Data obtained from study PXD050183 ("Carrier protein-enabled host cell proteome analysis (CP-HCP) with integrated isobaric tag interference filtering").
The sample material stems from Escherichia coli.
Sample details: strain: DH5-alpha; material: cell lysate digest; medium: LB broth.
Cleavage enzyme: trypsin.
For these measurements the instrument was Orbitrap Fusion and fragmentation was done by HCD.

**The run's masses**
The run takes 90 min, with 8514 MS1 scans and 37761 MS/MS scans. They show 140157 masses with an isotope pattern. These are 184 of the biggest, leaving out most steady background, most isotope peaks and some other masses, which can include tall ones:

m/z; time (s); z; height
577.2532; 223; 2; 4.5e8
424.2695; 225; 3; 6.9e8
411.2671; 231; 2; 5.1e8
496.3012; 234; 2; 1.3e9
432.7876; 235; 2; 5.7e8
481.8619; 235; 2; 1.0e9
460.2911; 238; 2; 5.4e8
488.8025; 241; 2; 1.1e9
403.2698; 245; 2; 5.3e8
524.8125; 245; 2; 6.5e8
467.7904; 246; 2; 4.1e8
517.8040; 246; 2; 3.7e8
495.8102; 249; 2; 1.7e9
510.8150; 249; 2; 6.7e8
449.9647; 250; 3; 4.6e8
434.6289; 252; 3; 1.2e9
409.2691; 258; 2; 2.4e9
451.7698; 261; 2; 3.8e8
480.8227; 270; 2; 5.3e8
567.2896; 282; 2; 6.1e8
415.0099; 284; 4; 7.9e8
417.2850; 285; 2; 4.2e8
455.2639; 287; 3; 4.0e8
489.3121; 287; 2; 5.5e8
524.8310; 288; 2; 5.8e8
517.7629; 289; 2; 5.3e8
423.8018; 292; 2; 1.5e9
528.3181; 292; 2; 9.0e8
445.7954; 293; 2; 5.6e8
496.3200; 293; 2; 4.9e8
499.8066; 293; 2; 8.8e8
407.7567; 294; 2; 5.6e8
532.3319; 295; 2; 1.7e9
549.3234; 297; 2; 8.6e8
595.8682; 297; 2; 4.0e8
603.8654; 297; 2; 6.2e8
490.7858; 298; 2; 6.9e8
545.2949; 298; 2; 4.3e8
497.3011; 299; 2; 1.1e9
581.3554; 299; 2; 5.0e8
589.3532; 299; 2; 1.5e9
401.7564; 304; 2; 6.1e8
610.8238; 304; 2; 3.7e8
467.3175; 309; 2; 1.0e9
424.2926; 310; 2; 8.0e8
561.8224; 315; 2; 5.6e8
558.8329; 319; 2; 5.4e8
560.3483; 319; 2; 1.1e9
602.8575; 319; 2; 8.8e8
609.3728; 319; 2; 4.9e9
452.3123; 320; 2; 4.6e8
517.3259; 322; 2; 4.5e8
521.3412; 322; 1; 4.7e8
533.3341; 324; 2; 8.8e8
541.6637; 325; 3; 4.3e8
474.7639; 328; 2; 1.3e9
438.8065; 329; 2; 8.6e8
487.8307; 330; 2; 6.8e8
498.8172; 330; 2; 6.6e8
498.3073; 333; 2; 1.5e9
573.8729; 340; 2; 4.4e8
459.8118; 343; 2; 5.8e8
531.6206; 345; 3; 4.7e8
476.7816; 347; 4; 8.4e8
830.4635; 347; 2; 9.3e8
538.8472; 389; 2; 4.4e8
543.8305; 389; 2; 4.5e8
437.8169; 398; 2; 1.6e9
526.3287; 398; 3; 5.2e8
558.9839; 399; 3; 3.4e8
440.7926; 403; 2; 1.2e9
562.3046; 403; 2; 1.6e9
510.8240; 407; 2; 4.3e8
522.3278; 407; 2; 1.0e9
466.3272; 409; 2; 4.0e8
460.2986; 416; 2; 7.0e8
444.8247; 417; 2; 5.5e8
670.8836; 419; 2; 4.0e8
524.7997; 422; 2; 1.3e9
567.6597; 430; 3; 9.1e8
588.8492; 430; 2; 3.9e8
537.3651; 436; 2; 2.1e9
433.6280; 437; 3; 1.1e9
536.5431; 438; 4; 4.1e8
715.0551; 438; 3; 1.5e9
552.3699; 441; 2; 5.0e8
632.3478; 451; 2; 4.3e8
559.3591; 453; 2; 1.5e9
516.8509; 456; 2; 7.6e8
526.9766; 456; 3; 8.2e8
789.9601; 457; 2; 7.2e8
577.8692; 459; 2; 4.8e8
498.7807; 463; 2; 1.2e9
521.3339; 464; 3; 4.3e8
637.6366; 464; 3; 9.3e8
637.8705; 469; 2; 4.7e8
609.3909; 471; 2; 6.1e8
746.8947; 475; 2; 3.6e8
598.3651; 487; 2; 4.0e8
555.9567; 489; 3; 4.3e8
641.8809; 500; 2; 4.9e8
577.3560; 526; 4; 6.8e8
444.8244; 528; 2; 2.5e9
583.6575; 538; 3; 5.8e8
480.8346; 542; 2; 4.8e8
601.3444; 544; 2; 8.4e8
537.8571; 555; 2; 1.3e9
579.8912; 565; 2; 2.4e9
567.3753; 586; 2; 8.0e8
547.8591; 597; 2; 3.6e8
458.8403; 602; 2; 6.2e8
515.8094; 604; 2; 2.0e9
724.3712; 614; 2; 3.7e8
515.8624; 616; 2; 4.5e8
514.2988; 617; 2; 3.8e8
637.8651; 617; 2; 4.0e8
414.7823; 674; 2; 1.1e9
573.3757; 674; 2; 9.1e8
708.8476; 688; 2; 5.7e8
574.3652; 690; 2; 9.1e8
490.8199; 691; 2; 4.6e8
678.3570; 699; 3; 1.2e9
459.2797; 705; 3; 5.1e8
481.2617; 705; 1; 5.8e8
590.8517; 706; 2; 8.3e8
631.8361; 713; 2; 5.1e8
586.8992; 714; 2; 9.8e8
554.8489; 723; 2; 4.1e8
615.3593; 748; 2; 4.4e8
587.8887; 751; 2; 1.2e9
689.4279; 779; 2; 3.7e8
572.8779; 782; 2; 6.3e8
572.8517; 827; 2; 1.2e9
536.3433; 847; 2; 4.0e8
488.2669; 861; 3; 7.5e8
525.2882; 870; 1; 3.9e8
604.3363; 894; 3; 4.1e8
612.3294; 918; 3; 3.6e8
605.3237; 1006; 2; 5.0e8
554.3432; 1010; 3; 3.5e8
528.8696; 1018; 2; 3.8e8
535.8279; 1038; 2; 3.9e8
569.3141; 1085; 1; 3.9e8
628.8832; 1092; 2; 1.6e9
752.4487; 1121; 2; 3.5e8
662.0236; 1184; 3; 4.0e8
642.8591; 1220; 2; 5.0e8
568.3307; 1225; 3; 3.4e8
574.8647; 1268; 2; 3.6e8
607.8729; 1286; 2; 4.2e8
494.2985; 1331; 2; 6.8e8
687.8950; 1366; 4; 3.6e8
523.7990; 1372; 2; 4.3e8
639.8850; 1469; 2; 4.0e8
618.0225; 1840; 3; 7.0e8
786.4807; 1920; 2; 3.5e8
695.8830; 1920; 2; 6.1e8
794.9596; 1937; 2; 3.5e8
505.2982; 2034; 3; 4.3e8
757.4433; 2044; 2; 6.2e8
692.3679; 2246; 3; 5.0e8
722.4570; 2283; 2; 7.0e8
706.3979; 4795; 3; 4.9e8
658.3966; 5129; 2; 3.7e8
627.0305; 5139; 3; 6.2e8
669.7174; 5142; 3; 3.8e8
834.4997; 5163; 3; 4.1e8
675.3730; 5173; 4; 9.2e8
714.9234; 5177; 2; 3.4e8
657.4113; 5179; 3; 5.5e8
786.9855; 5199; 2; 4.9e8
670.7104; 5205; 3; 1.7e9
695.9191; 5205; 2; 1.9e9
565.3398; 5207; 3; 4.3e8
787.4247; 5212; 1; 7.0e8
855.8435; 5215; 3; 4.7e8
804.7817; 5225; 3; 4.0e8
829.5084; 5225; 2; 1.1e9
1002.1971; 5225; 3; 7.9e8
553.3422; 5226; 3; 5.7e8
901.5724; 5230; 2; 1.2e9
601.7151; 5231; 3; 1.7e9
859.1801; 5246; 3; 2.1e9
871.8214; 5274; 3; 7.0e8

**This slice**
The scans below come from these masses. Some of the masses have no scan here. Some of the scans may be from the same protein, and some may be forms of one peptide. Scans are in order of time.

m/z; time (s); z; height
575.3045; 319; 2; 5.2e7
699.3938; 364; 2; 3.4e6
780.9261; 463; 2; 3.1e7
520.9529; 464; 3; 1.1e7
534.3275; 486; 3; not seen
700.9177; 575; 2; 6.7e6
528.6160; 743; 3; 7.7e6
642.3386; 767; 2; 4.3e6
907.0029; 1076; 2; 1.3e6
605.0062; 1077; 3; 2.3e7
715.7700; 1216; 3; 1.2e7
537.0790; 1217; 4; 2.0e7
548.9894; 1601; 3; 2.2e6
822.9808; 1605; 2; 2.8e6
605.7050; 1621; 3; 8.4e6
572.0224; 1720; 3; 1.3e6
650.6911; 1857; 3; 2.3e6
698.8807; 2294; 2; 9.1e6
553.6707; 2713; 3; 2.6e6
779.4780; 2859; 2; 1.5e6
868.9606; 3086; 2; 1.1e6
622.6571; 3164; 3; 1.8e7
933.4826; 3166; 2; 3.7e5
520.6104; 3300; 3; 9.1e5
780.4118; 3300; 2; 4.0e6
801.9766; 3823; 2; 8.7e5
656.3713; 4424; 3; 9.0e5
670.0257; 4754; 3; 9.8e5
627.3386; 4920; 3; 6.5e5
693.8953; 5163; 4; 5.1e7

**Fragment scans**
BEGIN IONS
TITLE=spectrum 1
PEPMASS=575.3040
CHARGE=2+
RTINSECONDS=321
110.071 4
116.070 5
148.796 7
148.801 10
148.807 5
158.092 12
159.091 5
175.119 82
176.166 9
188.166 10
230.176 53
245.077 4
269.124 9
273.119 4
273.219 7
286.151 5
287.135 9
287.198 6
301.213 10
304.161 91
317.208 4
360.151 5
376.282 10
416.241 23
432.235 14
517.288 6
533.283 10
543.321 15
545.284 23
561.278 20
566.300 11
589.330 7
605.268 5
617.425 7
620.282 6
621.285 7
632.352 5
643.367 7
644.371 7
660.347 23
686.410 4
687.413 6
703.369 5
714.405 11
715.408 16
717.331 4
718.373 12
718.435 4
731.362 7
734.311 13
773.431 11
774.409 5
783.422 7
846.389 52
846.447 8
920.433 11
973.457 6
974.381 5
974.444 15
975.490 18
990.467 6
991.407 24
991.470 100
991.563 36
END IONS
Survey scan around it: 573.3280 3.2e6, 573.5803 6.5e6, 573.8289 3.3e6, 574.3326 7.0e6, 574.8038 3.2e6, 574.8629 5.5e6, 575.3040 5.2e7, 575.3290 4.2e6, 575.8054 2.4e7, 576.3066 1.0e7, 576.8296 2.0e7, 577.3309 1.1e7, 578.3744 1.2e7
Matched peaks: {"y1-NH3": 158.092, "y1": 175.119, "y2-NH3": 273.119, "b1": 317.208, "y3-NH3": 360.151, "b2": 432.235, "a3": 533.283, "b3": 561.278, "precursor-H2O++": 566.300, "y5": 589.330, "a4": 632.352, "b4": 660.347, "y6": 718.373, "b5": 773.431, "b7": 975.490}
Peptide: [+229.1629]-SDEVLSDR (firm)

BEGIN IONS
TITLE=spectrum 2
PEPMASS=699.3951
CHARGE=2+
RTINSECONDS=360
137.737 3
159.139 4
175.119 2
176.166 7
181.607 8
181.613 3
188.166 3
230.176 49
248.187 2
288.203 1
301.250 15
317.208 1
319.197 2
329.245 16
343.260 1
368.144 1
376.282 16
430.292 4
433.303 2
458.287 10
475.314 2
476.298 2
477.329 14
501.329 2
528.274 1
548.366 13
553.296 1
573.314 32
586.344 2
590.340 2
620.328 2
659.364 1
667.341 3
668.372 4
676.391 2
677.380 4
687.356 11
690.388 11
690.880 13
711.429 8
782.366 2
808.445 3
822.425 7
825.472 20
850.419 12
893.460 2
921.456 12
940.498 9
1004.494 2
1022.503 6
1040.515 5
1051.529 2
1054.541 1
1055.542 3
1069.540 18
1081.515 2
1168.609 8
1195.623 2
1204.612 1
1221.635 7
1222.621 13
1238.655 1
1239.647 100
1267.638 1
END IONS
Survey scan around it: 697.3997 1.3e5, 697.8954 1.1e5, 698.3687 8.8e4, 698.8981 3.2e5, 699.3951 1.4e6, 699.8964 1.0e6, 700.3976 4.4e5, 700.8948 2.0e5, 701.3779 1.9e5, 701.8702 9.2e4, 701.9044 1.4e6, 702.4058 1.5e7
Matched peaks: {"a1": 301.250, "b1": 329.245, "y1": 376.282, "a2": 430.292, "b2": 458.287, "y2": 477.329, "y3": 548.366, "b3": 573.314, "a4": 659.364, "b4": 687.356, "precursor-H2O++": 690.388, "precursor-NH3++": 690.880, "y4": 711.429, "y5-NH3": 808.445, "a5": 822.425, "y5": 825.472, "b5": 850.419, "a6": 893.460, "b6": 921.456, "y6": 940.498, "b7-H2O": 1004.494, "b7": 1022.503, "y7-H2O": 1051.529, "y7": 1069.540}
Peptide: [+229.1629]-VEDNYATK[+229.1629] (firm)

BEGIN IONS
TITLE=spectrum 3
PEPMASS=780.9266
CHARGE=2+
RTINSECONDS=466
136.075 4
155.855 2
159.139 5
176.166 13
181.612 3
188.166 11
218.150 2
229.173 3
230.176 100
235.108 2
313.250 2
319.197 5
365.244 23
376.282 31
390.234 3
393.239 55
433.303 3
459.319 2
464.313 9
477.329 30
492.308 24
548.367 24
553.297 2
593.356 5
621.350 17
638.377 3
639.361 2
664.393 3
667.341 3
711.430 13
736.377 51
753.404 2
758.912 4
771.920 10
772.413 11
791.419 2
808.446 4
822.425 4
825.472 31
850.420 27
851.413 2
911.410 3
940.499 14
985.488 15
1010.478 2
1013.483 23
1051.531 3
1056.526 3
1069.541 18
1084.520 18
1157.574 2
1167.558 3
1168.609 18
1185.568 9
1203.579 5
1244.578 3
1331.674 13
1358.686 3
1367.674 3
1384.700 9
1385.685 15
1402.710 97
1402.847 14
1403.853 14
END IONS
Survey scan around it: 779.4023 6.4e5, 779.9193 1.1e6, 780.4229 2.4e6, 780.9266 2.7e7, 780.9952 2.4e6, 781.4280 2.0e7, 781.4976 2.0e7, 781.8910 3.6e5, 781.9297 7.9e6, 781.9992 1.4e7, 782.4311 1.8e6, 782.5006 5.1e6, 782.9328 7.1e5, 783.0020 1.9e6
Compared with scan 2, the neutral mass is about 163.06 Da heavier. Shared peaks include scan 2's y1, y2, y3, y4, y5, y6 and y7. Shifted by that mass: that scan's b1 to 492.308 (b2 here), b2 to 621.350 (b3 here), b3 to 736.377 (b4 here), b4 to 850.420 (b5 here), b5 to 1013.483 (b6 here).
Matched peaks: {"imm. Y": 136.075, "int(YA)": 235.108, "a1": 365.244, "y1": 376.282, "b1": 393.239, "y2-H2O": 459.319, "a2": 464.313, "y2": 477.329, "b2": 492.308, "y3": 548.367, "a3": 593.356, "b3": 621.350, "y4": 711.430, "b4": 736.377, "precursor-H2O++": 771.920, "precursor-NH3++": 772.413, "y5-NH3": 808.446, "a5": 822.425, "y5": 825.472, "b5": 850.420, "y6": 940.499, "a6": 985.488, "b6": 1013.483, "y7-H2O": 1051.531, "a7": 1056.526, "y7": 1069.541, "b7": 1084.520, "a8": 1157.574, "b8-H2O": 1167.558, "y8": 1168.609, "b8": 1185.568}
Peptide: [+229.1629]-YVEDNYATK[+229.1629] (firm)

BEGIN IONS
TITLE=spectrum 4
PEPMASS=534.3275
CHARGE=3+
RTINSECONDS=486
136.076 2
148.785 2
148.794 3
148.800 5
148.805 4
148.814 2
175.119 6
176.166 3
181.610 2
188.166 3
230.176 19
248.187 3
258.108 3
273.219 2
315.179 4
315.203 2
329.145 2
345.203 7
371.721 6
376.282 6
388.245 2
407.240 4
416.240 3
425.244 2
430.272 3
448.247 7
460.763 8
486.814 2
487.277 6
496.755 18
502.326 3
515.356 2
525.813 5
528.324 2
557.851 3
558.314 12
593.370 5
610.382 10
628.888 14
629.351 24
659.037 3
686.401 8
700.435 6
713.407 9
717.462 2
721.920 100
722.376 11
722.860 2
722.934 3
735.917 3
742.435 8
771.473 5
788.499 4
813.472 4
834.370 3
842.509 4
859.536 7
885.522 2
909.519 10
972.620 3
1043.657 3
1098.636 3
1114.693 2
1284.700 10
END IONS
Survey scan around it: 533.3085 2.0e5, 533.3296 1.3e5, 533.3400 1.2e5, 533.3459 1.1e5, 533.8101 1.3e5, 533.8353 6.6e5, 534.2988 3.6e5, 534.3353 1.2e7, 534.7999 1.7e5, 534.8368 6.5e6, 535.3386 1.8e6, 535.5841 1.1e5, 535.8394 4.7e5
Matched peaks: {"y1": 175.119, "y3-NH3++": 315.203, "b1": 345.203, "a2": 388.245, "b2": 416.240, "y6++": 430.272, "y7++": 486.814, "b3": 487.277, "y2-NH3": 515.356, "precursor-H2O+++": 528.324, "y9++": 557.851, "b4": 558.314, "y10++": 593.370, "y11++": 628.888, "b5": 629.351, "y4-NH3": 700.435, "y4": 717.462, "b6": 742.435, "y5-NH3": 771.473, "y5": 788.499, "b7": 813.472, "y6-NH3": 842.509, "y6": 859.536, "y7": 972.620, "y8": 1043.657, "y9": 1114.693}
Peptide: [+229.1629]-DAAAALAAANK[+229.1629]R (firm)

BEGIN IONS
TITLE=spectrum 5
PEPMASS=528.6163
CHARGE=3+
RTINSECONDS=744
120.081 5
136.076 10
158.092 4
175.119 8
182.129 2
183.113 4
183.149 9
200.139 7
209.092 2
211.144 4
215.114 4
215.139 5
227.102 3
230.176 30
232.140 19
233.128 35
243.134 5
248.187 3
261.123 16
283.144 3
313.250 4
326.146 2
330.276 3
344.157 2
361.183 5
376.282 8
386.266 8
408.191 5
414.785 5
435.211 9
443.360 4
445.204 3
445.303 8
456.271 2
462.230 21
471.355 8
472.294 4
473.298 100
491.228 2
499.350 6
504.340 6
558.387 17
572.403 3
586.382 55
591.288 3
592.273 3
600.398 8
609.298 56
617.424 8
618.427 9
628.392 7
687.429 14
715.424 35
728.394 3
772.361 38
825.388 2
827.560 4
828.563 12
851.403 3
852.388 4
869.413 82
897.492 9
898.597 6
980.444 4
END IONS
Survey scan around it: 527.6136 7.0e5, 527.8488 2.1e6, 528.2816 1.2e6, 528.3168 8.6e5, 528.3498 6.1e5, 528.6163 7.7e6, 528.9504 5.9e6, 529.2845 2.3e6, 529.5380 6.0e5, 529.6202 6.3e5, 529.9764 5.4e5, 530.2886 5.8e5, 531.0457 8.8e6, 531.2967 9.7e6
Matched peaks: {"imm. F": 120.081, "imm. Y": 136.076, "y1-NH3": 158.092, "y1": 175.119, "int(EP-H2O)": 209.092, "y2-NH3": 215.114, "int(LE-CO)": 215.139, "int(EP)": 227.102, "y2": 232.140, "int(PY-CO)": 233.128, "int(LE)": 243.134, "int(PY)": 261.123, "y3-NH3": 344.157, "y3": 361.183, "int(PYF)": 408.191, "y7++": 435.211, "y4-NH3": 445.204, "y4": 462.230, "b3": 586.382, "y5-H2O": 591.288, "y5-NH3": 592.273, "y5": 609.298, "b4": 715.424, "y6": 772.361, "y7-H2O": 851.403, "y7-NH3": 852.388, "y7": 869.413, "y8-H2O": 980.444}
Peptide: DK[+229.1629]LEPYFTEGR (firm)

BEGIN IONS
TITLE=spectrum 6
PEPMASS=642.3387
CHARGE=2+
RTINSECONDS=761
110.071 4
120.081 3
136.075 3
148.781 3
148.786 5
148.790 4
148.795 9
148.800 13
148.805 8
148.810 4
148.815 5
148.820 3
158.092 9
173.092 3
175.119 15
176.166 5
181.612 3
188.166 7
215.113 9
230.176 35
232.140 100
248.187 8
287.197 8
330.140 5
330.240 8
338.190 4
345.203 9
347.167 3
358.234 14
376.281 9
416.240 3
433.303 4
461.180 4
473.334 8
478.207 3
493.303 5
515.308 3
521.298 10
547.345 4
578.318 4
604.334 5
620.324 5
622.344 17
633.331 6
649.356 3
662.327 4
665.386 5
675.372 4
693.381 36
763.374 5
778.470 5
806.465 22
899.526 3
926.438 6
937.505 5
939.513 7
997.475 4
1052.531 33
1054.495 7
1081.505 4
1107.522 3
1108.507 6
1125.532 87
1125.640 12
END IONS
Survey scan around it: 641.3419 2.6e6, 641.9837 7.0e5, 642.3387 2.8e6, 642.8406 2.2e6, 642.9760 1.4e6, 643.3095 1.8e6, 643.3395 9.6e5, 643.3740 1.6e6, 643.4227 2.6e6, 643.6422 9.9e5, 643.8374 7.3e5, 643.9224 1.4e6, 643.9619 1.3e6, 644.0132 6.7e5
Matched peaks: {"imm. Y": 136.075, "y1-NH3": 158.092, "int(TA)": 173.092, "y1": 175.119, "y2-NH3": 215.113, "y2": 232.140, "b1": 287.197, "y3-NH3": 330.140, "a2": 330.240, "y3": 347.167, "b2": 358.234, "y4-NH3": 461.180, "y4": 478.207, "a3": 493.303, "b3": 521.298, "b4-H2O": 604.334, "b4": 622.344, "precursor-H2O++": 633.331, "y6": 662.327, "a5": 665.386, "b5-H2O": 675.372, "b5": 693.381, "y7": 763.374, "a6": 778.470, "b6": 806.465, "y8": 926.438, "b7": 937.505, "y9": 997.475, "b8": 1052.531}
Peptide: [+229.1629]-GAYTALMDGR (firm)

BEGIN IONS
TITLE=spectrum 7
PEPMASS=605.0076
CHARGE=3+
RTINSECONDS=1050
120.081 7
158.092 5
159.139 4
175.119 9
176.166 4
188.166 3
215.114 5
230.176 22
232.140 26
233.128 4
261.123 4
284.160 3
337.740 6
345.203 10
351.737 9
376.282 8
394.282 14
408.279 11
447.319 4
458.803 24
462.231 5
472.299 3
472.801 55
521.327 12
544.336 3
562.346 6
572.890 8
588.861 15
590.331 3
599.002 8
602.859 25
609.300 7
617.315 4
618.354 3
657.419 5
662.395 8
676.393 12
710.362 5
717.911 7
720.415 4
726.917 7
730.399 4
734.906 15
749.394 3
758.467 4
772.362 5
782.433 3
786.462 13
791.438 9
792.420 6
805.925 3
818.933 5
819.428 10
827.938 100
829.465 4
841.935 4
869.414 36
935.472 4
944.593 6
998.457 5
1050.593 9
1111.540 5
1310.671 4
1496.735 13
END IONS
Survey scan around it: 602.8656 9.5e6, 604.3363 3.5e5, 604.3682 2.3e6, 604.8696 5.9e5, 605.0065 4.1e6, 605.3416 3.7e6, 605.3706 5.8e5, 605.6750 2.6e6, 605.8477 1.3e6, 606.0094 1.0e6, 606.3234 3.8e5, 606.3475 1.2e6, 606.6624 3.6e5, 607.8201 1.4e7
Compared with scan 5, this peptide measures about 229.17 Da heavier. Recurring here: that scan's y1, y2, y4, y5, y6 and y7. Shifted by that mass: scan 5's b4 to 944.593.
Matched peaks: {"imm. F": 120.081, "y1-NH3": 158.092, "y1": 175.119, "y2-NH3": 215.114, "y2": 232.140, "int(PY-CO)": 233.128, "int(PY)": 261.123, "b1": 345.203, "b2++": 351.737, "b3++": 408.279, "y4": 462.231, "b4++": 472.801, "b5++": 521.327, "precursor-H2O+++": 599.002, "b6++": 602.859, "y5": 609.300, "b7++": 676.393, "b8-H2O++": 717.911, "b8++": 726.917, "y10++": 734.906, "y6": 772.362, "b9-H2O++": 782.433, "b9++": 791.438, "y7": 869.414, "b4": 944.593, "y8": 998.457, "y9": 1111.540}
Peptide: [+229.1629]-DK[+229.1629]LEPYFTEGR (firm)

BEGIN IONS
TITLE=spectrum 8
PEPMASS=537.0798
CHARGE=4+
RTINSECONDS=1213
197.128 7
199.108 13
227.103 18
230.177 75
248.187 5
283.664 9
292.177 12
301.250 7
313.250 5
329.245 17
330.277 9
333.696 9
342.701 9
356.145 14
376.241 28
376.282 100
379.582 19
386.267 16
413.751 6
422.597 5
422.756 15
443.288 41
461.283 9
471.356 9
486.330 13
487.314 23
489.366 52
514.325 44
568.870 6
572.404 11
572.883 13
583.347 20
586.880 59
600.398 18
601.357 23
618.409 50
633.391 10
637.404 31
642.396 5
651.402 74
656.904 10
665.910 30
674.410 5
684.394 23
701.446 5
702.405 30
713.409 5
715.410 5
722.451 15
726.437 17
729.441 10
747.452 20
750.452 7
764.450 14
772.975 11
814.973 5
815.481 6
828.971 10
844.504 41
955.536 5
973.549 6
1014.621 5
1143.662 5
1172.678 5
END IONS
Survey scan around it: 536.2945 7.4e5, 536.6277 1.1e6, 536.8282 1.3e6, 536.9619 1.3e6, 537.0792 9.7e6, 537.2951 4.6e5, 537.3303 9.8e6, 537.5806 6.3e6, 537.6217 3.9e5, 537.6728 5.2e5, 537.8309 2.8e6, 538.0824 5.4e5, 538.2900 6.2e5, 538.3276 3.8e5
Matched peaks: {"int(EP-CO)": 199.108, "int(EP)": 227.103, "a1": 301.250, "b1": 329.245, "y1": 376.282, "y5-H2O++": 413.751, "y5++": 422.756, "b2": 443.288, "y2-H2O": 471.356, "a3": 486.330, "int(K[+229.1629]E)": 487.314, "y2": 489.366, "b3": 514.325, "int(TLK[+229.1629])": 572.404, "b4-H2O": 583.347, "b7++": 586.880, "y3-H2O": 600.398, "b4": 601.357, "y3": 618.409, "b8-H2O++": 642.396, "b8++": 651.402, "y7-H2O++": 656.904, "y7++": 665.910, "a5": 674.410, "b5-H2O": 684.394, "int(TLK[+229.1629]E)": 701.446, "b5": 702.405, "int(K[+229.1629]EPE)": 713.409, "y8++": 722.451, "y4-H2O": 729.441, "y4": 747.452, "b10++": 764.450, "y9++": 772.975, "b11++": 828.971, "y5": 844.504, "y6-H2O": 955.536, "y6": 973.549}
Peptide: [+229.1629]-VNASTLK[+229.1629]EPEEIK[+229.1629] (firm)

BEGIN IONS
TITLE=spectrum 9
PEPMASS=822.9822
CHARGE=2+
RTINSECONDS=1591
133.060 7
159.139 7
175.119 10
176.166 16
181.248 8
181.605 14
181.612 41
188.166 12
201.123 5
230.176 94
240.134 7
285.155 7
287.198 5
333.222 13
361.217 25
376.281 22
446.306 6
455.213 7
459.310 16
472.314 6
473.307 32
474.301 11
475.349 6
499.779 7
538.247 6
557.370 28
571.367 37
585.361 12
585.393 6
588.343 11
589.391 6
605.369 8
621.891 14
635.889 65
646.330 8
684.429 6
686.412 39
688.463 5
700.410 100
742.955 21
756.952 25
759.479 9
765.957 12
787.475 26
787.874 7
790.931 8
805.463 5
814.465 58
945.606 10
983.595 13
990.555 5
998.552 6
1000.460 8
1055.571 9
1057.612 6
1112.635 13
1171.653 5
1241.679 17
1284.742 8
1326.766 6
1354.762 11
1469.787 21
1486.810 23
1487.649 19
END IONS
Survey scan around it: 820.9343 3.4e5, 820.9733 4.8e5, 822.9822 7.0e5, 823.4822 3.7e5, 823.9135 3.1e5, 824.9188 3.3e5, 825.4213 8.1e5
Matched peaks: {"y1": 133.060, "a1": 333.222, "b1": 361.217, "a2": 446.306, "b2": 474.301, "b6++": 571.367, "int(LNK[+229.1629])": 585.393, "b3": 588.343, "b7++": 635.889, "b8++": 700.410, "b9++": 756.952, "precursor-NH3++": 814.465, "b4": 945.606, "y7": 1057.612, "y8": 1171.653, "y9": 1284.742}
Peptide: [+229.1629]-MLNK[+229.1629]PVEELN (firm)

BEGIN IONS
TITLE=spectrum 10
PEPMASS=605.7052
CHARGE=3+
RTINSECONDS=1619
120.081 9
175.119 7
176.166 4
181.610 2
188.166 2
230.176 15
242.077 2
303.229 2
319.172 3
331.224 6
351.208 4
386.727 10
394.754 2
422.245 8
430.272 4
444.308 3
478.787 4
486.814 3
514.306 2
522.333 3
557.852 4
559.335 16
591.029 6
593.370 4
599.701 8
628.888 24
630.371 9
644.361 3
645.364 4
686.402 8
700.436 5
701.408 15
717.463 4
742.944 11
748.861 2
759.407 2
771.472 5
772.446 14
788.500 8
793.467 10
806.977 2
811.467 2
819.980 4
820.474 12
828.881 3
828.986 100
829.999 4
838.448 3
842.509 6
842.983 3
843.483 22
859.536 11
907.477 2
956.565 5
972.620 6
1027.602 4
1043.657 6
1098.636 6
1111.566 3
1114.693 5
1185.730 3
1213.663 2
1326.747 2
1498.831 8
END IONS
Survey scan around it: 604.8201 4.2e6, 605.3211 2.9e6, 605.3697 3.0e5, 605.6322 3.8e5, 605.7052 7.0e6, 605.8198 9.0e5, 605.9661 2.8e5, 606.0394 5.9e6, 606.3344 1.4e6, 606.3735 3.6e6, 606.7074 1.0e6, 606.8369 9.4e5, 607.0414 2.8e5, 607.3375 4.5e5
Compared with scan 4, the neutral mass is about 214.13 Da heavier. The peaks in common include that scan's y6++, y7, y7++, y8, y9, y9++, y10++ and y11++. Moved by the same mass: scan 4's b1 to 559.335 (b3 here), b2 to 630.371 (b4 here), b3 to 701.408 (b5 here), b4 to 772.446 (b6 here), b5 to 843.483 (b7 here).
Matched peaks: {"y1": 175.119, "a1": 303.229, "b1": 331.224, "y5++": 394.754, "y6++": 430.272, "b2": 444.308, "y7++": 486.814, "y8++": 522.333, "y9++": 557.852, "b3": 559.335, "y10++": 593.370, "precursor-H2O+++": 599.701, "y11++": 628.888, "b4": 630.371, "y12++": 686.402, "y4-NH3": 700.436, "b5": 701.408, "y4": 717.463, "y13++": 742.944, "y5-NH3": 771.472, "b6": 772.446, "y5": 788.500, "y6-NH3": 842.509, "b7": 843.483, "y6": 859.536, "b8": 956.565, "y7": 972.620, "b9": 1027.602, "y8": 1043.657, "b10": 1098.636, "y9": 1114.693, "y10": 1185.730}
Peptide: [+229.1629]-TLDAAAALAAANK[+229.1629]R (firm)

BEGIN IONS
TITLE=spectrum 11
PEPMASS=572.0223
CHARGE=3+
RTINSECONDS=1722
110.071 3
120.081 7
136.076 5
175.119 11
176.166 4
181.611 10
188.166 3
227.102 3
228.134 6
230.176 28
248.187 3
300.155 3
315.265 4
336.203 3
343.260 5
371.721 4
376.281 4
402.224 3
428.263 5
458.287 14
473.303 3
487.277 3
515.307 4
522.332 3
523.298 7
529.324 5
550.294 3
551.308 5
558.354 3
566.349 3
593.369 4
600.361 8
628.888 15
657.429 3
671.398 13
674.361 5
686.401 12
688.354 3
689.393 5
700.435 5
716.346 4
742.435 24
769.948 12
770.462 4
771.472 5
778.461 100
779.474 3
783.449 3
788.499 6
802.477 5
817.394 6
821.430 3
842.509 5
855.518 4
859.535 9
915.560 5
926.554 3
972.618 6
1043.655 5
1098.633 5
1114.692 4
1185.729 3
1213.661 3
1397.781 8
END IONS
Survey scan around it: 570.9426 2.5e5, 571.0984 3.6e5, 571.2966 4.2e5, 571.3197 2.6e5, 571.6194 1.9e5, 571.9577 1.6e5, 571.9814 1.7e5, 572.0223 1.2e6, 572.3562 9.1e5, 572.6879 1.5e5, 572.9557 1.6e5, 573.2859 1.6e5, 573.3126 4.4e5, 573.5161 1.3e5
Against scan 10, this peptide measures about 101.05 Da lighter. Recurring here: that scan's y7, y8, y8++, y9, y10, y10++, y11++ and y12++. Moved by the same mass: scan 10's b2 to 343.260 (b1 here), b3 to 458.287 (b2 here), b4 to 529.324 (b3 here), b5 to 600.361 (b4 here), b6 to 671.398 (b5 here).
Matched peaks: {"y1": 175.119, "a1": 315.265, "b1": 343.260, "b2": 458.287, "y8++": 522.332, "b3": 529.324, "precursor-NH3+++": 566.349, "y10++": 593.369, "b4": 600.361, "y11++": 628.888, "b5": 671.398, "y12++": 686.401, "y4-NH3": 700.435, "b6": 742.435, "b12++": 770.462, "y5-NH3": 771.472, "y5": 788.499, "y6-NH3": 842.509, "b7": 855.518, "y6": 859.535, "b8": 926.554, "y7": 972.618, "y8": 1043.655, "y9": 1114.692, "y10": 1185.729}
Peptide: [+229.1629]-LDAAAALAAANK[+229.1629]R (firm)

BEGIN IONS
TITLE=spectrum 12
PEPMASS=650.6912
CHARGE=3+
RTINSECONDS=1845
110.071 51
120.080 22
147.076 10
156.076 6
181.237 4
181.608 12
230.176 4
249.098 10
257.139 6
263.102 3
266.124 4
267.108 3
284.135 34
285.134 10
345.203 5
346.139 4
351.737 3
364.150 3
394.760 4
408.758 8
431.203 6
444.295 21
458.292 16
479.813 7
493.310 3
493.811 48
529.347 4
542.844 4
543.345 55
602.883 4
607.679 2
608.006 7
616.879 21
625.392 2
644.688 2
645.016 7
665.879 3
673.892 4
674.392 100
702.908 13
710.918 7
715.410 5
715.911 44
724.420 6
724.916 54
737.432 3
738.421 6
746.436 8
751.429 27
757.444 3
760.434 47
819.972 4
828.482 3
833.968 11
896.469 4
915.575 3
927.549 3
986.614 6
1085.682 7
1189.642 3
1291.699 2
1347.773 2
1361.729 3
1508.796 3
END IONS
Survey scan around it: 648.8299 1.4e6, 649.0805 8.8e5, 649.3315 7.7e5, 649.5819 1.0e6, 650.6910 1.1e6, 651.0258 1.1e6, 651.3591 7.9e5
Matched peaks: {"imm. H": 110.071, "imm. F": 120.080, "y1": 147.076, "int(FD)": 263.102, "y2-NH3": 267.108, "y2": 284.135, "b1": 345.203, "b2++": 351.737, "b3++": 408.758, "y3": 431.203, "b4++": 458.292, "b5++": 493.811, "b6++": 543.345, "b7++": 616.879, "precursor-H2O+++": 644.688, "precursor-NH3+++": 645.016, "b8-NH3++": 665.879, "b8++": 674.392, "b9-H2O++": 715.911, "b9++": 724.916, "b10-H2O++": 751.429, "b10++": 760.434, "b11++": 833.968, "b4": 915.575, "b5": 986.614, "b6": 1085.682, "b8": 1347.773}
Peptide: [+229.1629]-DK[+229.1629]NVAVFDTAFHQ (firm)

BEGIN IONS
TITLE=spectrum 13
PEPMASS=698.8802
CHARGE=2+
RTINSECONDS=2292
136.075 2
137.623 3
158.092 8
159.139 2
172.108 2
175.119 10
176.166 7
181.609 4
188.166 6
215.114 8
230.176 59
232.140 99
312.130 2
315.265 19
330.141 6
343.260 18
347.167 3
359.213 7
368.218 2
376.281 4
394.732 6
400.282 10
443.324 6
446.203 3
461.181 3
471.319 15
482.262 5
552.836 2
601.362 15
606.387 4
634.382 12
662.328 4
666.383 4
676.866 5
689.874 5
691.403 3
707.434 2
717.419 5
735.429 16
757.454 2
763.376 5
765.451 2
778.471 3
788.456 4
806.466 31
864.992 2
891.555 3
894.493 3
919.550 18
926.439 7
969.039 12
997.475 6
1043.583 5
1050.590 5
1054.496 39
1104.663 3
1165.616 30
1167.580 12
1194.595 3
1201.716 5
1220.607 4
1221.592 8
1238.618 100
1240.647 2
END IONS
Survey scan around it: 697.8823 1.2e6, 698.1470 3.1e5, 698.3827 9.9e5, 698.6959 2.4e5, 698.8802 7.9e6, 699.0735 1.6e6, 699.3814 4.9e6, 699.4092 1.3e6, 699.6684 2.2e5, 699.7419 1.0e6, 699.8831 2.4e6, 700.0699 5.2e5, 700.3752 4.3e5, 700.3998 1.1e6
Against scan 6, this peptide measures about 113.08 Da heavier. Recurring here: that scan's y1, y2, y3, y6, y7, y8 and y9. Moved by the same mass: that scan's b1 to 400.282 (b2 here), b2 to 471.319 (b3 here), b3 to 634.382 (b4 here), b4 to 735.429 (b5 here), b5 to 806.466 (b6 here).
Matched peaks: {"imm. Y": 136.075, "y1-NH3": 158.092, "y1": 175.119, "y2-NH3": 215.114, "y2": 232.140, "a1": 315.265, "y3-NH3": 330.141, "b1": 343.260, "y3": 347.167, "b2": 400.282, "a3": 443.324, "y4-NH3": 461.181, "b3": 471.319, "a4": 606.387, "b4": 634.382, "y6": 662.328, "precursor-H2O++": 689.874, "a5": 707.434, "b5-H2O": 717.419, "b5": 735.429, "y7": 763.376, "a6": 778.471, "b6-H2O": 788.456, "b6": 806.466, "a7": 891.555, "b7": 919.550, "y8": 926.439, "y9": 997.475, "b8": 1050.590, "y10": 1054.496, "b9": 1165.616}
Peptide: [+229.1629]-IGAYTALMDGR (firm)

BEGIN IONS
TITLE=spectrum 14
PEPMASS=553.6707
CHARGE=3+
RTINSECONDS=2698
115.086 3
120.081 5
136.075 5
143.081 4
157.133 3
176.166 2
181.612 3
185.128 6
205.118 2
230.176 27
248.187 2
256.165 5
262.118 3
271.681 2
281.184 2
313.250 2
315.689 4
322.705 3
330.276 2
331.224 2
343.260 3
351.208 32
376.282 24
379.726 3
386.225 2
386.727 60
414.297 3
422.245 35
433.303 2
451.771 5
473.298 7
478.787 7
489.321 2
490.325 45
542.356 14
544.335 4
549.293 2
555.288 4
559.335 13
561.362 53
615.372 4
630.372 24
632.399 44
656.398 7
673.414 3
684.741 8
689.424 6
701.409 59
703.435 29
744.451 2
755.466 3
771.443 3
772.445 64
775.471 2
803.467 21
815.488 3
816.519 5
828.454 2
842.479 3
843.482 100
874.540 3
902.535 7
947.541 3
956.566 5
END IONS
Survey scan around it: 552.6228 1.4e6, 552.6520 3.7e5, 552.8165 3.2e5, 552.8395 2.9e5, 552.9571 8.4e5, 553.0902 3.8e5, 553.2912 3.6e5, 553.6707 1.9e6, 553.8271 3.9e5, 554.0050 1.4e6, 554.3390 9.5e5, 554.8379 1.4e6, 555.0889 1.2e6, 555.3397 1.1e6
Against scan 10, the neutral mass is about 156.10 Da lighter. Recurring here: scan 10's b1, b3, b4, b5, b6, b7 and b8. Moved by the same mass: that scan's y4 to 561.362 (y3 here), y5 to 632.399 (y4 here), y6 to 703.435 (y5 here), y7 to 816.519 (y6 here).
Matched peaks: {"int(AA-CO)": 115.086, "int(AA)": 143.081, "int(AL-CO)": 157.133, "int(AL)": 185.128, "y3++": 281.184, "b1": 331.224, "y1": 376.282, "y2-NH3": 473.298, "y2": 490.325, "y3-NH3": 544.335, "b3": 559.335, "y3": 561.362, "y4-NH3": 615.372, "b4": 630.372, "y4": 632.399, "a5": 673.414, "b5": 701.409, "y5": 703.435, "a6": 744.451, "b6": 772.445, "a7": 815.488, "y6": 816.519, "b7": 843.482, "b8": 956.566}
Peptide: [+229.1629]-TLDAAAALAAANK[+229.1629] (firm)

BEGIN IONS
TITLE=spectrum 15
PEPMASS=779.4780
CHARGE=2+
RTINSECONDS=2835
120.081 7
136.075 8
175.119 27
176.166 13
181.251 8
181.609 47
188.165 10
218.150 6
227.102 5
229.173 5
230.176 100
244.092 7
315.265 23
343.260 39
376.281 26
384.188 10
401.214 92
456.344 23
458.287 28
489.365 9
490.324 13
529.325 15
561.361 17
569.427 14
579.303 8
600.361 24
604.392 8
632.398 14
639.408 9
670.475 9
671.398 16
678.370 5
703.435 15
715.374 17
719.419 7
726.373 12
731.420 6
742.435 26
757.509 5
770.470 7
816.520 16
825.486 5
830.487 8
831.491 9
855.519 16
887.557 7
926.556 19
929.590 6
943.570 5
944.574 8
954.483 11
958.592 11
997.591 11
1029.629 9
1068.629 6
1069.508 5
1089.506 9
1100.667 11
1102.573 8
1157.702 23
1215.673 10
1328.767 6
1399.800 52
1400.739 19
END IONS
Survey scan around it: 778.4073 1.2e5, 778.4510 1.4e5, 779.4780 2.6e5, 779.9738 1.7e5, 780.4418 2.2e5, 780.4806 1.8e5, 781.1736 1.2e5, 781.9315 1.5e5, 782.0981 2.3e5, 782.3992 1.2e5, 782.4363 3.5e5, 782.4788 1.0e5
Relative to scan 14, this peptide measures about 101.05 Da lighter. Shared peaks include that scan's y1, y2, y3, y4, y5 and y6. Moved by the same mass: that scan's b3 to 458.287 (b2 here), b4 to 529.325 (b3 here), b5 to 600.361 (b4 here), b6 to 671.398 (b5 here), b7 to 742.435 (b6 here).
Matched peaks: {"a1": 315.265, "b1": 343.260, "y1": 376.281, "b2": 458.287, "y2": 490.324, "b3": 529.325, "y3": 561.361, "b4": 600.361, "y4": 632.398, "b5": 671.398, "y5": 703.435, "b6": 742.435, "precursor-H2O++": 770.470, "y6": 816.520, "b7": 855.519, "y7": 887.557, "b8": 926.556, "y8": 958.592, "b9": 997.591, "y9": 1029.629, "b10": 1068.629, "y10": 1100.667, "y11": 1215.673}
Peptide: [+229.1629]-LDAAAALAAANK[+229.1629] (firm)

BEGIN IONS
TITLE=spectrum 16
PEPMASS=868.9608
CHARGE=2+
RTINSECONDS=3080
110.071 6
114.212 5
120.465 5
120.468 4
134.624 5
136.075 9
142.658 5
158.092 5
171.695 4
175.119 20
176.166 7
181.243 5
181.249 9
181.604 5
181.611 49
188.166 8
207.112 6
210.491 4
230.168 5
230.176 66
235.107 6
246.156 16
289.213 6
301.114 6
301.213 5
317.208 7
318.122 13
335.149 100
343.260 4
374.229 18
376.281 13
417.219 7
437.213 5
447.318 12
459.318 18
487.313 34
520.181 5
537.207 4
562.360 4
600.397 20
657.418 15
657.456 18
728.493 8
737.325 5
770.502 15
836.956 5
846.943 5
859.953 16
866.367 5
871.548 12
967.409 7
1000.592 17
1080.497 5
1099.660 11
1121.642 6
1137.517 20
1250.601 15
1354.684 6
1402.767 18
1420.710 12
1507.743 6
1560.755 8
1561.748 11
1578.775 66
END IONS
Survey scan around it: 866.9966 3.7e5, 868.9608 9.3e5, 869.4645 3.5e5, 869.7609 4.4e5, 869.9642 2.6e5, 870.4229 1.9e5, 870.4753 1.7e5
Matched peaks: {"y1-NH3": 158.092, "y1": 175.119, "a1": 289.213, "b1": 317.208, "y2-NH3": 318.122, "y2": 335.149, "b2": 374.229, "a3": 459.318, "b3": 487.313, "y4-NH3": 520.181, "y4": 537.207, "b4": 600.397, "b5": 657.418, "y6": 737.325, "b6": 770.502, "precursor-H2O++": 859.953, "y7": 866.367, "b7": 871.548, "y8": 967.409, "b8": 1000.592, "y9": 1080.497, "b9": 1099.660, "y10": 1137.517, "y11": 1250.601, "b12": 1402.767, "y13": 1420.710}
Peptide: [+229.1629]-SGLLGLTEVTSDC[+57.0215]R (firm)

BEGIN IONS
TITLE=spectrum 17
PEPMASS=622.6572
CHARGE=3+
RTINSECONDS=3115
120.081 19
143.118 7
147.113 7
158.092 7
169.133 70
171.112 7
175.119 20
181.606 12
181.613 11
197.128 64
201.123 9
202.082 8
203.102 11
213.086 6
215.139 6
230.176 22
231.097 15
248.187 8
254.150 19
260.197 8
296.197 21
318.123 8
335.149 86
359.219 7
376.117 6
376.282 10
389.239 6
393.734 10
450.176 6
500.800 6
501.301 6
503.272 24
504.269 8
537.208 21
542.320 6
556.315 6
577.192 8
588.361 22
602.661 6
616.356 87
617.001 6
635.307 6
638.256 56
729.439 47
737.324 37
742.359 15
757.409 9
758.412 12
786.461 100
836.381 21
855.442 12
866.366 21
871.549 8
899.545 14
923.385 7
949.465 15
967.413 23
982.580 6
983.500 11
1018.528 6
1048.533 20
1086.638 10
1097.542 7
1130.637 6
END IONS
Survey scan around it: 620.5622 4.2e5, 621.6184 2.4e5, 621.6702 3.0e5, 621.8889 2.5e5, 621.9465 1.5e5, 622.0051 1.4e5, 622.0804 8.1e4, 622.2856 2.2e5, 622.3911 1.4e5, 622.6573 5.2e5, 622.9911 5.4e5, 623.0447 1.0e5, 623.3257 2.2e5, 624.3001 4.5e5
Relative to scan 16, this peptide measures about 129.04 Da heavier. Recurring here: scan 16's y1, y2, y4, y6, y7 and y8. Shifted by that mass: that scan's b3 to 616.356 (b4 here), b4 to 729.439 (b5 here), b5 to 786.461 (b6 here), b6 to 899.545 (b7 here).
Matched peaks: {"int(GL-CO)": 143.118, "y1-NH3": 158.092, "int(GL)": 171.112, "y1": 175.119, "int(LT-H2O)": 197.128, "int(VT)": 201.123, "int(TE-CO)": 203.102, "int(TE-H2O)": 213.086, "int(LT)": 215.139, "int(TE)": 231.097, "y2-NH3": 318.123, "y2": 335.149, "y3": 450.176, "y4": 537.208, "b4": 616.356, "y5": 638.256, "b5": 729.439, "y6": 737.324, "b6": 786.461, "y7": 866.366, "a7": 871.549, "b7": 899.545, "y8": 967.413, "b8-H2O": 982.580}
Peptide: [+229.1629]-ESGLLGLTEVTSDC[+57.0215]R (firm)

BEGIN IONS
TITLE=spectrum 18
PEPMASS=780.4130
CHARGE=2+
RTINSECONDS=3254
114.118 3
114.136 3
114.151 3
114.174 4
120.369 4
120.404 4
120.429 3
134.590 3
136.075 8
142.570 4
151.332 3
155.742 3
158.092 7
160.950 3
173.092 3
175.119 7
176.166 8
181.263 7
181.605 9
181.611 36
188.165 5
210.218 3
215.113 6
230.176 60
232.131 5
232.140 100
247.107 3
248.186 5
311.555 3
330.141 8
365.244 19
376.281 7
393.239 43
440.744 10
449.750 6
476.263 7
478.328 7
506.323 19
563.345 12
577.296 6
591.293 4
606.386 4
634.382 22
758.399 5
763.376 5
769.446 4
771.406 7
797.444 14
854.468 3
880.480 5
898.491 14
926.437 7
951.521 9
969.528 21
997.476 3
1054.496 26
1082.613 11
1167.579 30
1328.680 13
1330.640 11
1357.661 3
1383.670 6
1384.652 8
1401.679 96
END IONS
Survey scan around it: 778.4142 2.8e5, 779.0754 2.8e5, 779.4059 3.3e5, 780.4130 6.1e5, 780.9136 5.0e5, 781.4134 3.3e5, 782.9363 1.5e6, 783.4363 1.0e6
Compared with scan 13, the neutral mass is about 163.07 Da heavier. Shared peaks include that scan's y1, y2, y7, y8, y9 and y10. Shifted by that mass: that scan's b1 to 506.323 (b2 here), b2 to 563.345 (b3 here), b3 to 634.382 (b4 here), b4 to 797.444 (b5 here), b5 to 898.491 (b6 here).
Matched peaks: {"imm. Y": 136.075, "y1-NH3": 158.092, "int(TA)": 173.092, "y1": 175.119, "y2-NH3": 215.113, "y2": 232.140, "y3-NH3": 330.141, "a1": 365.244, "b1": 393.239, "a2": 478.328, "b2": 506.323, "b3": 563.345, "y5": 591.293, "a4": 606.386, "b4": 634.382, "y7": 763.376, "a5": 769.446, "precursor-H2O++": 771.406, "b5": 797.444, "b6-H2O": 880.480, "b6": 898.491, "y8": 926.437, "b7-H2O": 951.521, "b7": 969.528, "y9": 997.476, "y10": 1054.496, "b8": 1082.613, "y11": 1167.579, "b10": 1328.680}
Peptide: [+229.1629]-YIGAYTALMDGR (firm)

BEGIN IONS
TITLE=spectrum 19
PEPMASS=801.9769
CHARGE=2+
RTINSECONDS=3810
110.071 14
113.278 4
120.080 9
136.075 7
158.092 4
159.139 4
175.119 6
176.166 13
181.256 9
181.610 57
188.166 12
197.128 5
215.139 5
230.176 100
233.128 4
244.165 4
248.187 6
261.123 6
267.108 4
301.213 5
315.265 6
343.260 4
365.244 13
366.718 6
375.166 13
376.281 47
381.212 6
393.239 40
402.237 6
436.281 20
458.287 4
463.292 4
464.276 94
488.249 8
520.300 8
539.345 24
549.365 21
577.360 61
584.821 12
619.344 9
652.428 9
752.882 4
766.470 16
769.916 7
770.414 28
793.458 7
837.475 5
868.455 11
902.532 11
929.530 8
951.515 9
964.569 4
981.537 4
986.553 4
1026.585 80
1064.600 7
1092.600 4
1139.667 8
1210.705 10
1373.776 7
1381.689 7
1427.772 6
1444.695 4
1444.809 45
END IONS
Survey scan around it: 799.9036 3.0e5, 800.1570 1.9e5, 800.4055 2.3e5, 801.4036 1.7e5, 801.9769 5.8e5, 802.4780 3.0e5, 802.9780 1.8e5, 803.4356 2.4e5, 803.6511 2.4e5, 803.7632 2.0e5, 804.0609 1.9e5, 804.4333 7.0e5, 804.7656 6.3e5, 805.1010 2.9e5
Matched peaks: {"imm. Y": 136.075, "int(PY-CO)": 233.128, "int(PY)": 261.123, "a1": 365.244, "int(PYN)": 375.166, "y1": 376.281, "b1": 393.239, "a2": 436.281, "b2": 464.276, "int(LPYN)": 488.249, "y2": 539.345, "a3": 549.365, "b3": 577.360, "y3": 652.428, "y4": 766.470, "precursor-NH3++": 793.458, "b5": 837.475, "y5": 929.530, "b6": 951.515, "y6": 1026.585, "b7": 1064.600, "y7": 1139.667, "y8": 1210.705}
Peptide: [+229.1629]-YALPYNLYK[+229.1629] (firm)

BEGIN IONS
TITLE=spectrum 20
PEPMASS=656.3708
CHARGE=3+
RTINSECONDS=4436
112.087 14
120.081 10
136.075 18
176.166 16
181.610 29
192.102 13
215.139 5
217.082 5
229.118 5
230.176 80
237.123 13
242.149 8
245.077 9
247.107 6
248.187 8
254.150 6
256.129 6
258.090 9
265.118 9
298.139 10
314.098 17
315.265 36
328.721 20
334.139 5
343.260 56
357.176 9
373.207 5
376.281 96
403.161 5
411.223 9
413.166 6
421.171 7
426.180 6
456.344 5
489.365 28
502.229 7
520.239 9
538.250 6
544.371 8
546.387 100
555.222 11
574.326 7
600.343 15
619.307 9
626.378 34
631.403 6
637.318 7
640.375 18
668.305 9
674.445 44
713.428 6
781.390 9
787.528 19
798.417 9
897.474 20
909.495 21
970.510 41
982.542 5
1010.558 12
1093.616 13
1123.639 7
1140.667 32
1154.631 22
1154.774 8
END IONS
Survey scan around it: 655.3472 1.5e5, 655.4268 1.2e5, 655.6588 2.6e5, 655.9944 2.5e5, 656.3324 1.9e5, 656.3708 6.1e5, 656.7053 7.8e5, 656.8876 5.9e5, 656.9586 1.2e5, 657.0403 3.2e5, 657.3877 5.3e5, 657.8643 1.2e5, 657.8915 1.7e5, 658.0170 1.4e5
Matched peaks: {"imm. Y": 136.075, "a2": 237.123, "b2-H2O": 247.107, "b2": 265.118, "b3-H2O": 334.139, "int(SSVV)": 373.207, "y1": 376.281, "b4-H2O": 421.171, "y2": 489.365, "b5-H2O": 520.239, "b5": 538.250, "y3": 546.387, "y9-H2O++": 600.343, "b6-H2O": 619.307, "b6": 637.318, "y4": 674.445, "y5": 787.528}
Peptide: YTSSVVIDESVIQGIK[+229.1629] (firm)

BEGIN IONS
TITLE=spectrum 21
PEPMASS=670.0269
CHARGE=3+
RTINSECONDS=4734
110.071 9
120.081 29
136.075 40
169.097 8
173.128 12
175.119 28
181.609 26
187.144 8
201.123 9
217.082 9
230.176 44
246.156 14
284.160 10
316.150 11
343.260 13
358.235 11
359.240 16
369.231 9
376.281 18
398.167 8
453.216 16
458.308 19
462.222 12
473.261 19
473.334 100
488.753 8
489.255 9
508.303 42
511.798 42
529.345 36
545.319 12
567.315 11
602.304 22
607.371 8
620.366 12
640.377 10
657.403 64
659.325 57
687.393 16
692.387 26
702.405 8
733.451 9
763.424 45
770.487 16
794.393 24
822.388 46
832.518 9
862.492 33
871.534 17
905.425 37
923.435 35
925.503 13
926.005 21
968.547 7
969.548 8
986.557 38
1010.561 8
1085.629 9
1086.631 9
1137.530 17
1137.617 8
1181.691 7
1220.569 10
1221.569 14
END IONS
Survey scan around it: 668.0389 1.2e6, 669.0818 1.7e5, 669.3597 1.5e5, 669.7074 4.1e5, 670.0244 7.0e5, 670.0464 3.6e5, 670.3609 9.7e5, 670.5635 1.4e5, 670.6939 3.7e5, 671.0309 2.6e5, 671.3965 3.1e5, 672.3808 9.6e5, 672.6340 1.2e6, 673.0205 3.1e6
Matched peaks: {"imm. Y": 136.075, "int(TV-CO)": 173.128, "y1": 175.119, "int(TV)": 201.123, "int(DT)": 217.082, "y2": 246.156, "int(TVD)": 316.150, "y3": 359.240, "y4": 458.308, "y5": 529.345, "b3": 602.304, "y6-NH3": 640.377, "y6": 657.403, "b4": 659.325, "y7": 770.487, "b5": 822.388, "y8": 871.534, "b6-H2O": 905.425, "b6": 923.435, "y9-H2O": 968.547, "y9-H2O 13C": 969.548, "y9": 986.557, "y10": 1085.629, "y10 13C": 1086.631, "b8": 1137.530, "b9-H2O": 1220.569, "b9-H2O 13C": 1221.569}
Peptide: [+229.1629]-QDEGYTVDTIQAVLAR (firm)

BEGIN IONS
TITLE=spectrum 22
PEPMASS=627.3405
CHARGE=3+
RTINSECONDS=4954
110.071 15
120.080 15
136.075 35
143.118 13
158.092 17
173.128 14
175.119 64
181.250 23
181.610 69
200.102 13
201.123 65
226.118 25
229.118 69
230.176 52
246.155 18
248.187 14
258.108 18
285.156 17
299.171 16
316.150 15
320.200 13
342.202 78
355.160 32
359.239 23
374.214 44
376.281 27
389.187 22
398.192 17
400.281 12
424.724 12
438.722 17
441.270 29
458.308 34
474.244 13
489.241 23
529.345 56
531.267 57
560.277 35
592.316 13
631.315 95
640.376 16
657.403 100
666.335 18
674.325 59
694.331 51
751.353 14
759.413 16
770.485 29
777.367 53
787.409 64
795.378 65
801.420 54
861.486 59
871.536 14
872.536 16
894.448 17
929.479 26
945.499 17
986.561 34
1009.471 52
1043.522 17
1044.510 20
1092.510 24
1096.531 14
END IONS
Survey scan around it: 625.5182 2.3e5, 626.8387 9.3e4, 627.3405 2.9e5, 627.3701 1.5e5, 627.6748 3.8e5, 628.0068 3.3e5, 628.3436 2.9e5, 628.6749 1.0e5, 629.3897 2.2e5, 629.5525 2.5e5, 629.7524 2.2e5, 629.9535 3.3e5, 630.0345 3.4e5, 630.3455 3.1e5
Compared with scan 21, this peptide measures about 128.06 Da lighter. The peaks in common include scan 21's y2, y3, y4, y5, y6, y7, y8 and y9. Shifted by that mass: that scan's b3 to 474.244 (b2 here), b4 to 531.267 (b3 here), b5 to 694.331 (b4 here), b6 to 795.378 (b5 here), b8 to 1009.471 (b7 here).
Matched peaks: {"imm. Y": 136.075, "y1-NH3": 158.092, "y1": 175.119, "y2": 246.155, "int(QAV)": 299.171, "int(TVD)": 316.150, "y3": 359.239, "y4": 458.308, "b2": 474.244, "y5": 529.345, "b3": 531.267, "y6-NH3": 640.376, "y6": 657.403, "b4": 694.331, "y7": 770.485, "b5-H2O": 777.367, "b5": 795.378, "y8": 871.536, "b6": 894.448, "y9": 986.561, "b7": 1009.471, "b8-H2O": 1092.510}
Peptide: [+229.1629]-DEGYTVDTIQAVLAR (firm)

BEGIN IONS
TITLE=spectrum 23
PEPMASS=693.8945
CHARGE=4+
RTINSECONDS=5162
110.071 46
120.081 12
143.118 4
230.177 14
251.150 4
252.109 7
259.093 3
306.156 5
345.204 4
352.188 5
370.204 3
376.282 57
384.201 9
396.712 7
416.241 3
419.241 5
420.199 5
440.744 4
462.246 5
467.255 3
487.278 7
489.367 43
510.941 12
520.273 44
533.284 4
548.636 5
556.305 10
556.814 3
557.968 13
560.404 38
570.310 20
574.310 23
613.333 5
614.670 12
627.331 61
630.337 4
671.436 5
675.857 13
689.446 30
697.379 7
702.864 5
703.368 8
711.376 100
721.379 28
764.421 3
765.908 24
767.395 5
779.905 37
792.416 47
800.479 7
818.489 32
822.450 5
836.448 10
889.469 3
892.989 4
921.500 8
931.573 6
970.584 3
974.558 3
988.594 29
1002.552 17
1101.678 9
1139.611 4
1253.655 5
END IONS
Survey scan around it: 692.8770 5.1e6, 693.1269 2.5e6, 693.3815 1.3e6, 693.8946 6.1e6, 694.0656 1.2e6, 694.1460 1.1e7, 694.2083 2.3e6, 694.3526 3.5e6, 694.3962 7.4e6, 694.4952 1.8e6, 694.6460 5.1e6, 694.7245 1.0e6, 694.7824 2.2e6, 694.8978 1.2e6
Matched peaks: {"imm. H": 110.071, "imm. F": 120.081, "int(LH)": 251.150, "int(HN)": 252.109, "int(EE)": 259.093, "int(PAH)": 306.156, "b1": 345.204, "y1": 376.282, "b2": 416.241, "int(APLH)": 419.241, "int(HNPA)": 420.199, "int(PLHN)": 462.246, "b3": 487.278, "y2": 489.367, "b13+++": 520.273, "b14+++": 557.968, "y3": 560.404, "b9++": 570.310, "b4": 574.310, "b16+++": 614.670, "b10++": 627.331, "int(PLHNPA)": 630.337, "y4-H2O": 671.436, "b11++": 675.857, "y4": 689.446, "b12-NH3++": 702.864, "b5-H2O": 703.368, "b12++": 711.376, "b5": 721.379, "a6": 764.421, "b13++": 779.905, "b6": 792.416, "y5-H2O": 800.479, "y5": 818.489, "b14++": 836.448, "b7": 889.469, "b15++": 892.989, "b16++": 921.500, "y6": 931.573, "y7-H2O": 970.584, "a8": 974.558, "y7": 988.594, "b8": 1002.552, "y8": 1101.678, "b9": 1139.611, "b10": 1253.655}
Peptide: [+229.1629]-DAASFAPLHNPAHLIGIEEALK[+229.1629] (firm)

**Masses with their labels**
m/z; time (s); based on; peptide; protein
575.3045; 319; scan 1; [+229.1629]-SDEVLSDR; glyS
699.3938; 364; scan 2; [+229.1629]-VEDNYATK[+229.1629]; ackA
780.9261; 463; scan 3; [+229.1629]-YVEDNYATK[+229.1629]; ackA
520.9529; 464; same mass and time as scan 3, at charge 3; [+229.1629]-YVEDNYATK[+229.1629]; ackA
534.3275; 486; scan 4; [+229.1629]-DAAAALAAANK[+229.1629]R; glyS
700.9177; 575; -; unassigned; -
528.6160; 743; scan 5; DK[+229.1629]LEPYFTEGR; glyS
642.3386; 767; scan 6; [+229.1629]-GAYTALMDGR; ackA
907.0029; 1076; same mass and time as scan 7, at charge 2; [+229.1629]-DK[+229.1629]LEPYFTEGR; glyS
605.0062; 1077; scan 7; [+229.1629]-DK[+229.1629]LEPYFTEGR; glyS
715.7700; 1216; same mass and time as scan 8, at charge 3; [+229.1629]-VNASTLK[+229.1629]EPEEIK[+229.1629]; glyS
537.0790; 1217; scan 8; [+229.1629]-VNASTLK[+229.1629]EPEEIK[+229.1629]; glyS
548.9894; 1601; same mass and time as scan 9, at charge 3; [+229.1629]-MLNK[+229.1629]PVEELN; ackA
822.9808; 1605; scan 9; [+229.1629]-MLNK[+229.1629]PVEELN; ackA
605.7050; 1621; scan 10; [+229.1629]-TLDAAAALAAANK[+229.1629]R; glyS
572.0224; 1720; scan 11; [+229.1629]-LDAAAALAAANK[+229.1629]R; glyS
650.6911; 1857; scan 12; [+229.1629]-DK[+229.1629]NVAVFDTAFHQ; ackA
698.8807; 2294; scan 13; [+229.1629]-IGAYTALMDGR; ackA
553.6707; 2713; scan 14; [+229.1629]-TLDAAAALAAANK[+229.1629]; glyS
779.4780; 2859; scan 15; [+229.1629]-LDAAAALAAANK[+229.1629]; glyS
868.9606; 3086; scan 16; [+229.1629]-SGLLGLTEVTSDC[+57.0215]R; ackA
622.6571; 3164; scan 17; [+229.1629]-ESGLLGLTEVTSDC[+57.0215]R; ackA
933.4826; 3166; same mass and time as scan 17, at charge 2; [+229.1629]-ESGLLGLTEVTSDC[+57.0215]R; ackA
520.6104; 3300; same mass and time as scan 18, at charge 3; [+229.1629]-YIGAYTALMDGR; ackA
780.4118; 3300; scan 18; [+229.1629]-YIGAYTALMDGR; ackA
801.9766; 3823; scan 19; [+229.1629]-YALPYNLYK[+229.1629]; ackA
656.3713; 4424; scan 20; YTSSVVIDESVIQGIK[+229.1629]; ackA
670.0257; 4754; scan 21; [+229.1629]-QDEGYTVDTIQAVLAR; glyS
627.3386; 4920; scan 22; [+229.1629]-DEGYTVDTIQAVLAR; glyS
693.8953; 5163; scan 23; [+229.1629]-DAASFAPLHNPAHLIGIEEALK[+229.1629]; ackA

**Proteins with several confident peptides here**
- Scans 1, 4, 5, 7, 8, 10, 11, 14, 15, 21 and 22: 10 peptides of Glycine--tRNA ligase beta subunit (glyS, P00961). These scans cover residues 537-552, 572-585, 593-613 and 623-633 of its 689 residues.
- Scans 2, 3, 6, 9, 12, 13, 16, 17, 18, 19, 20 and 23: 12 peptides of Acetate kinase (ackA, P0A6A5). These scans cover residues 99-136, 143-155, 164-172, 196-205, 273-296 and 313-324 of its 400 residues.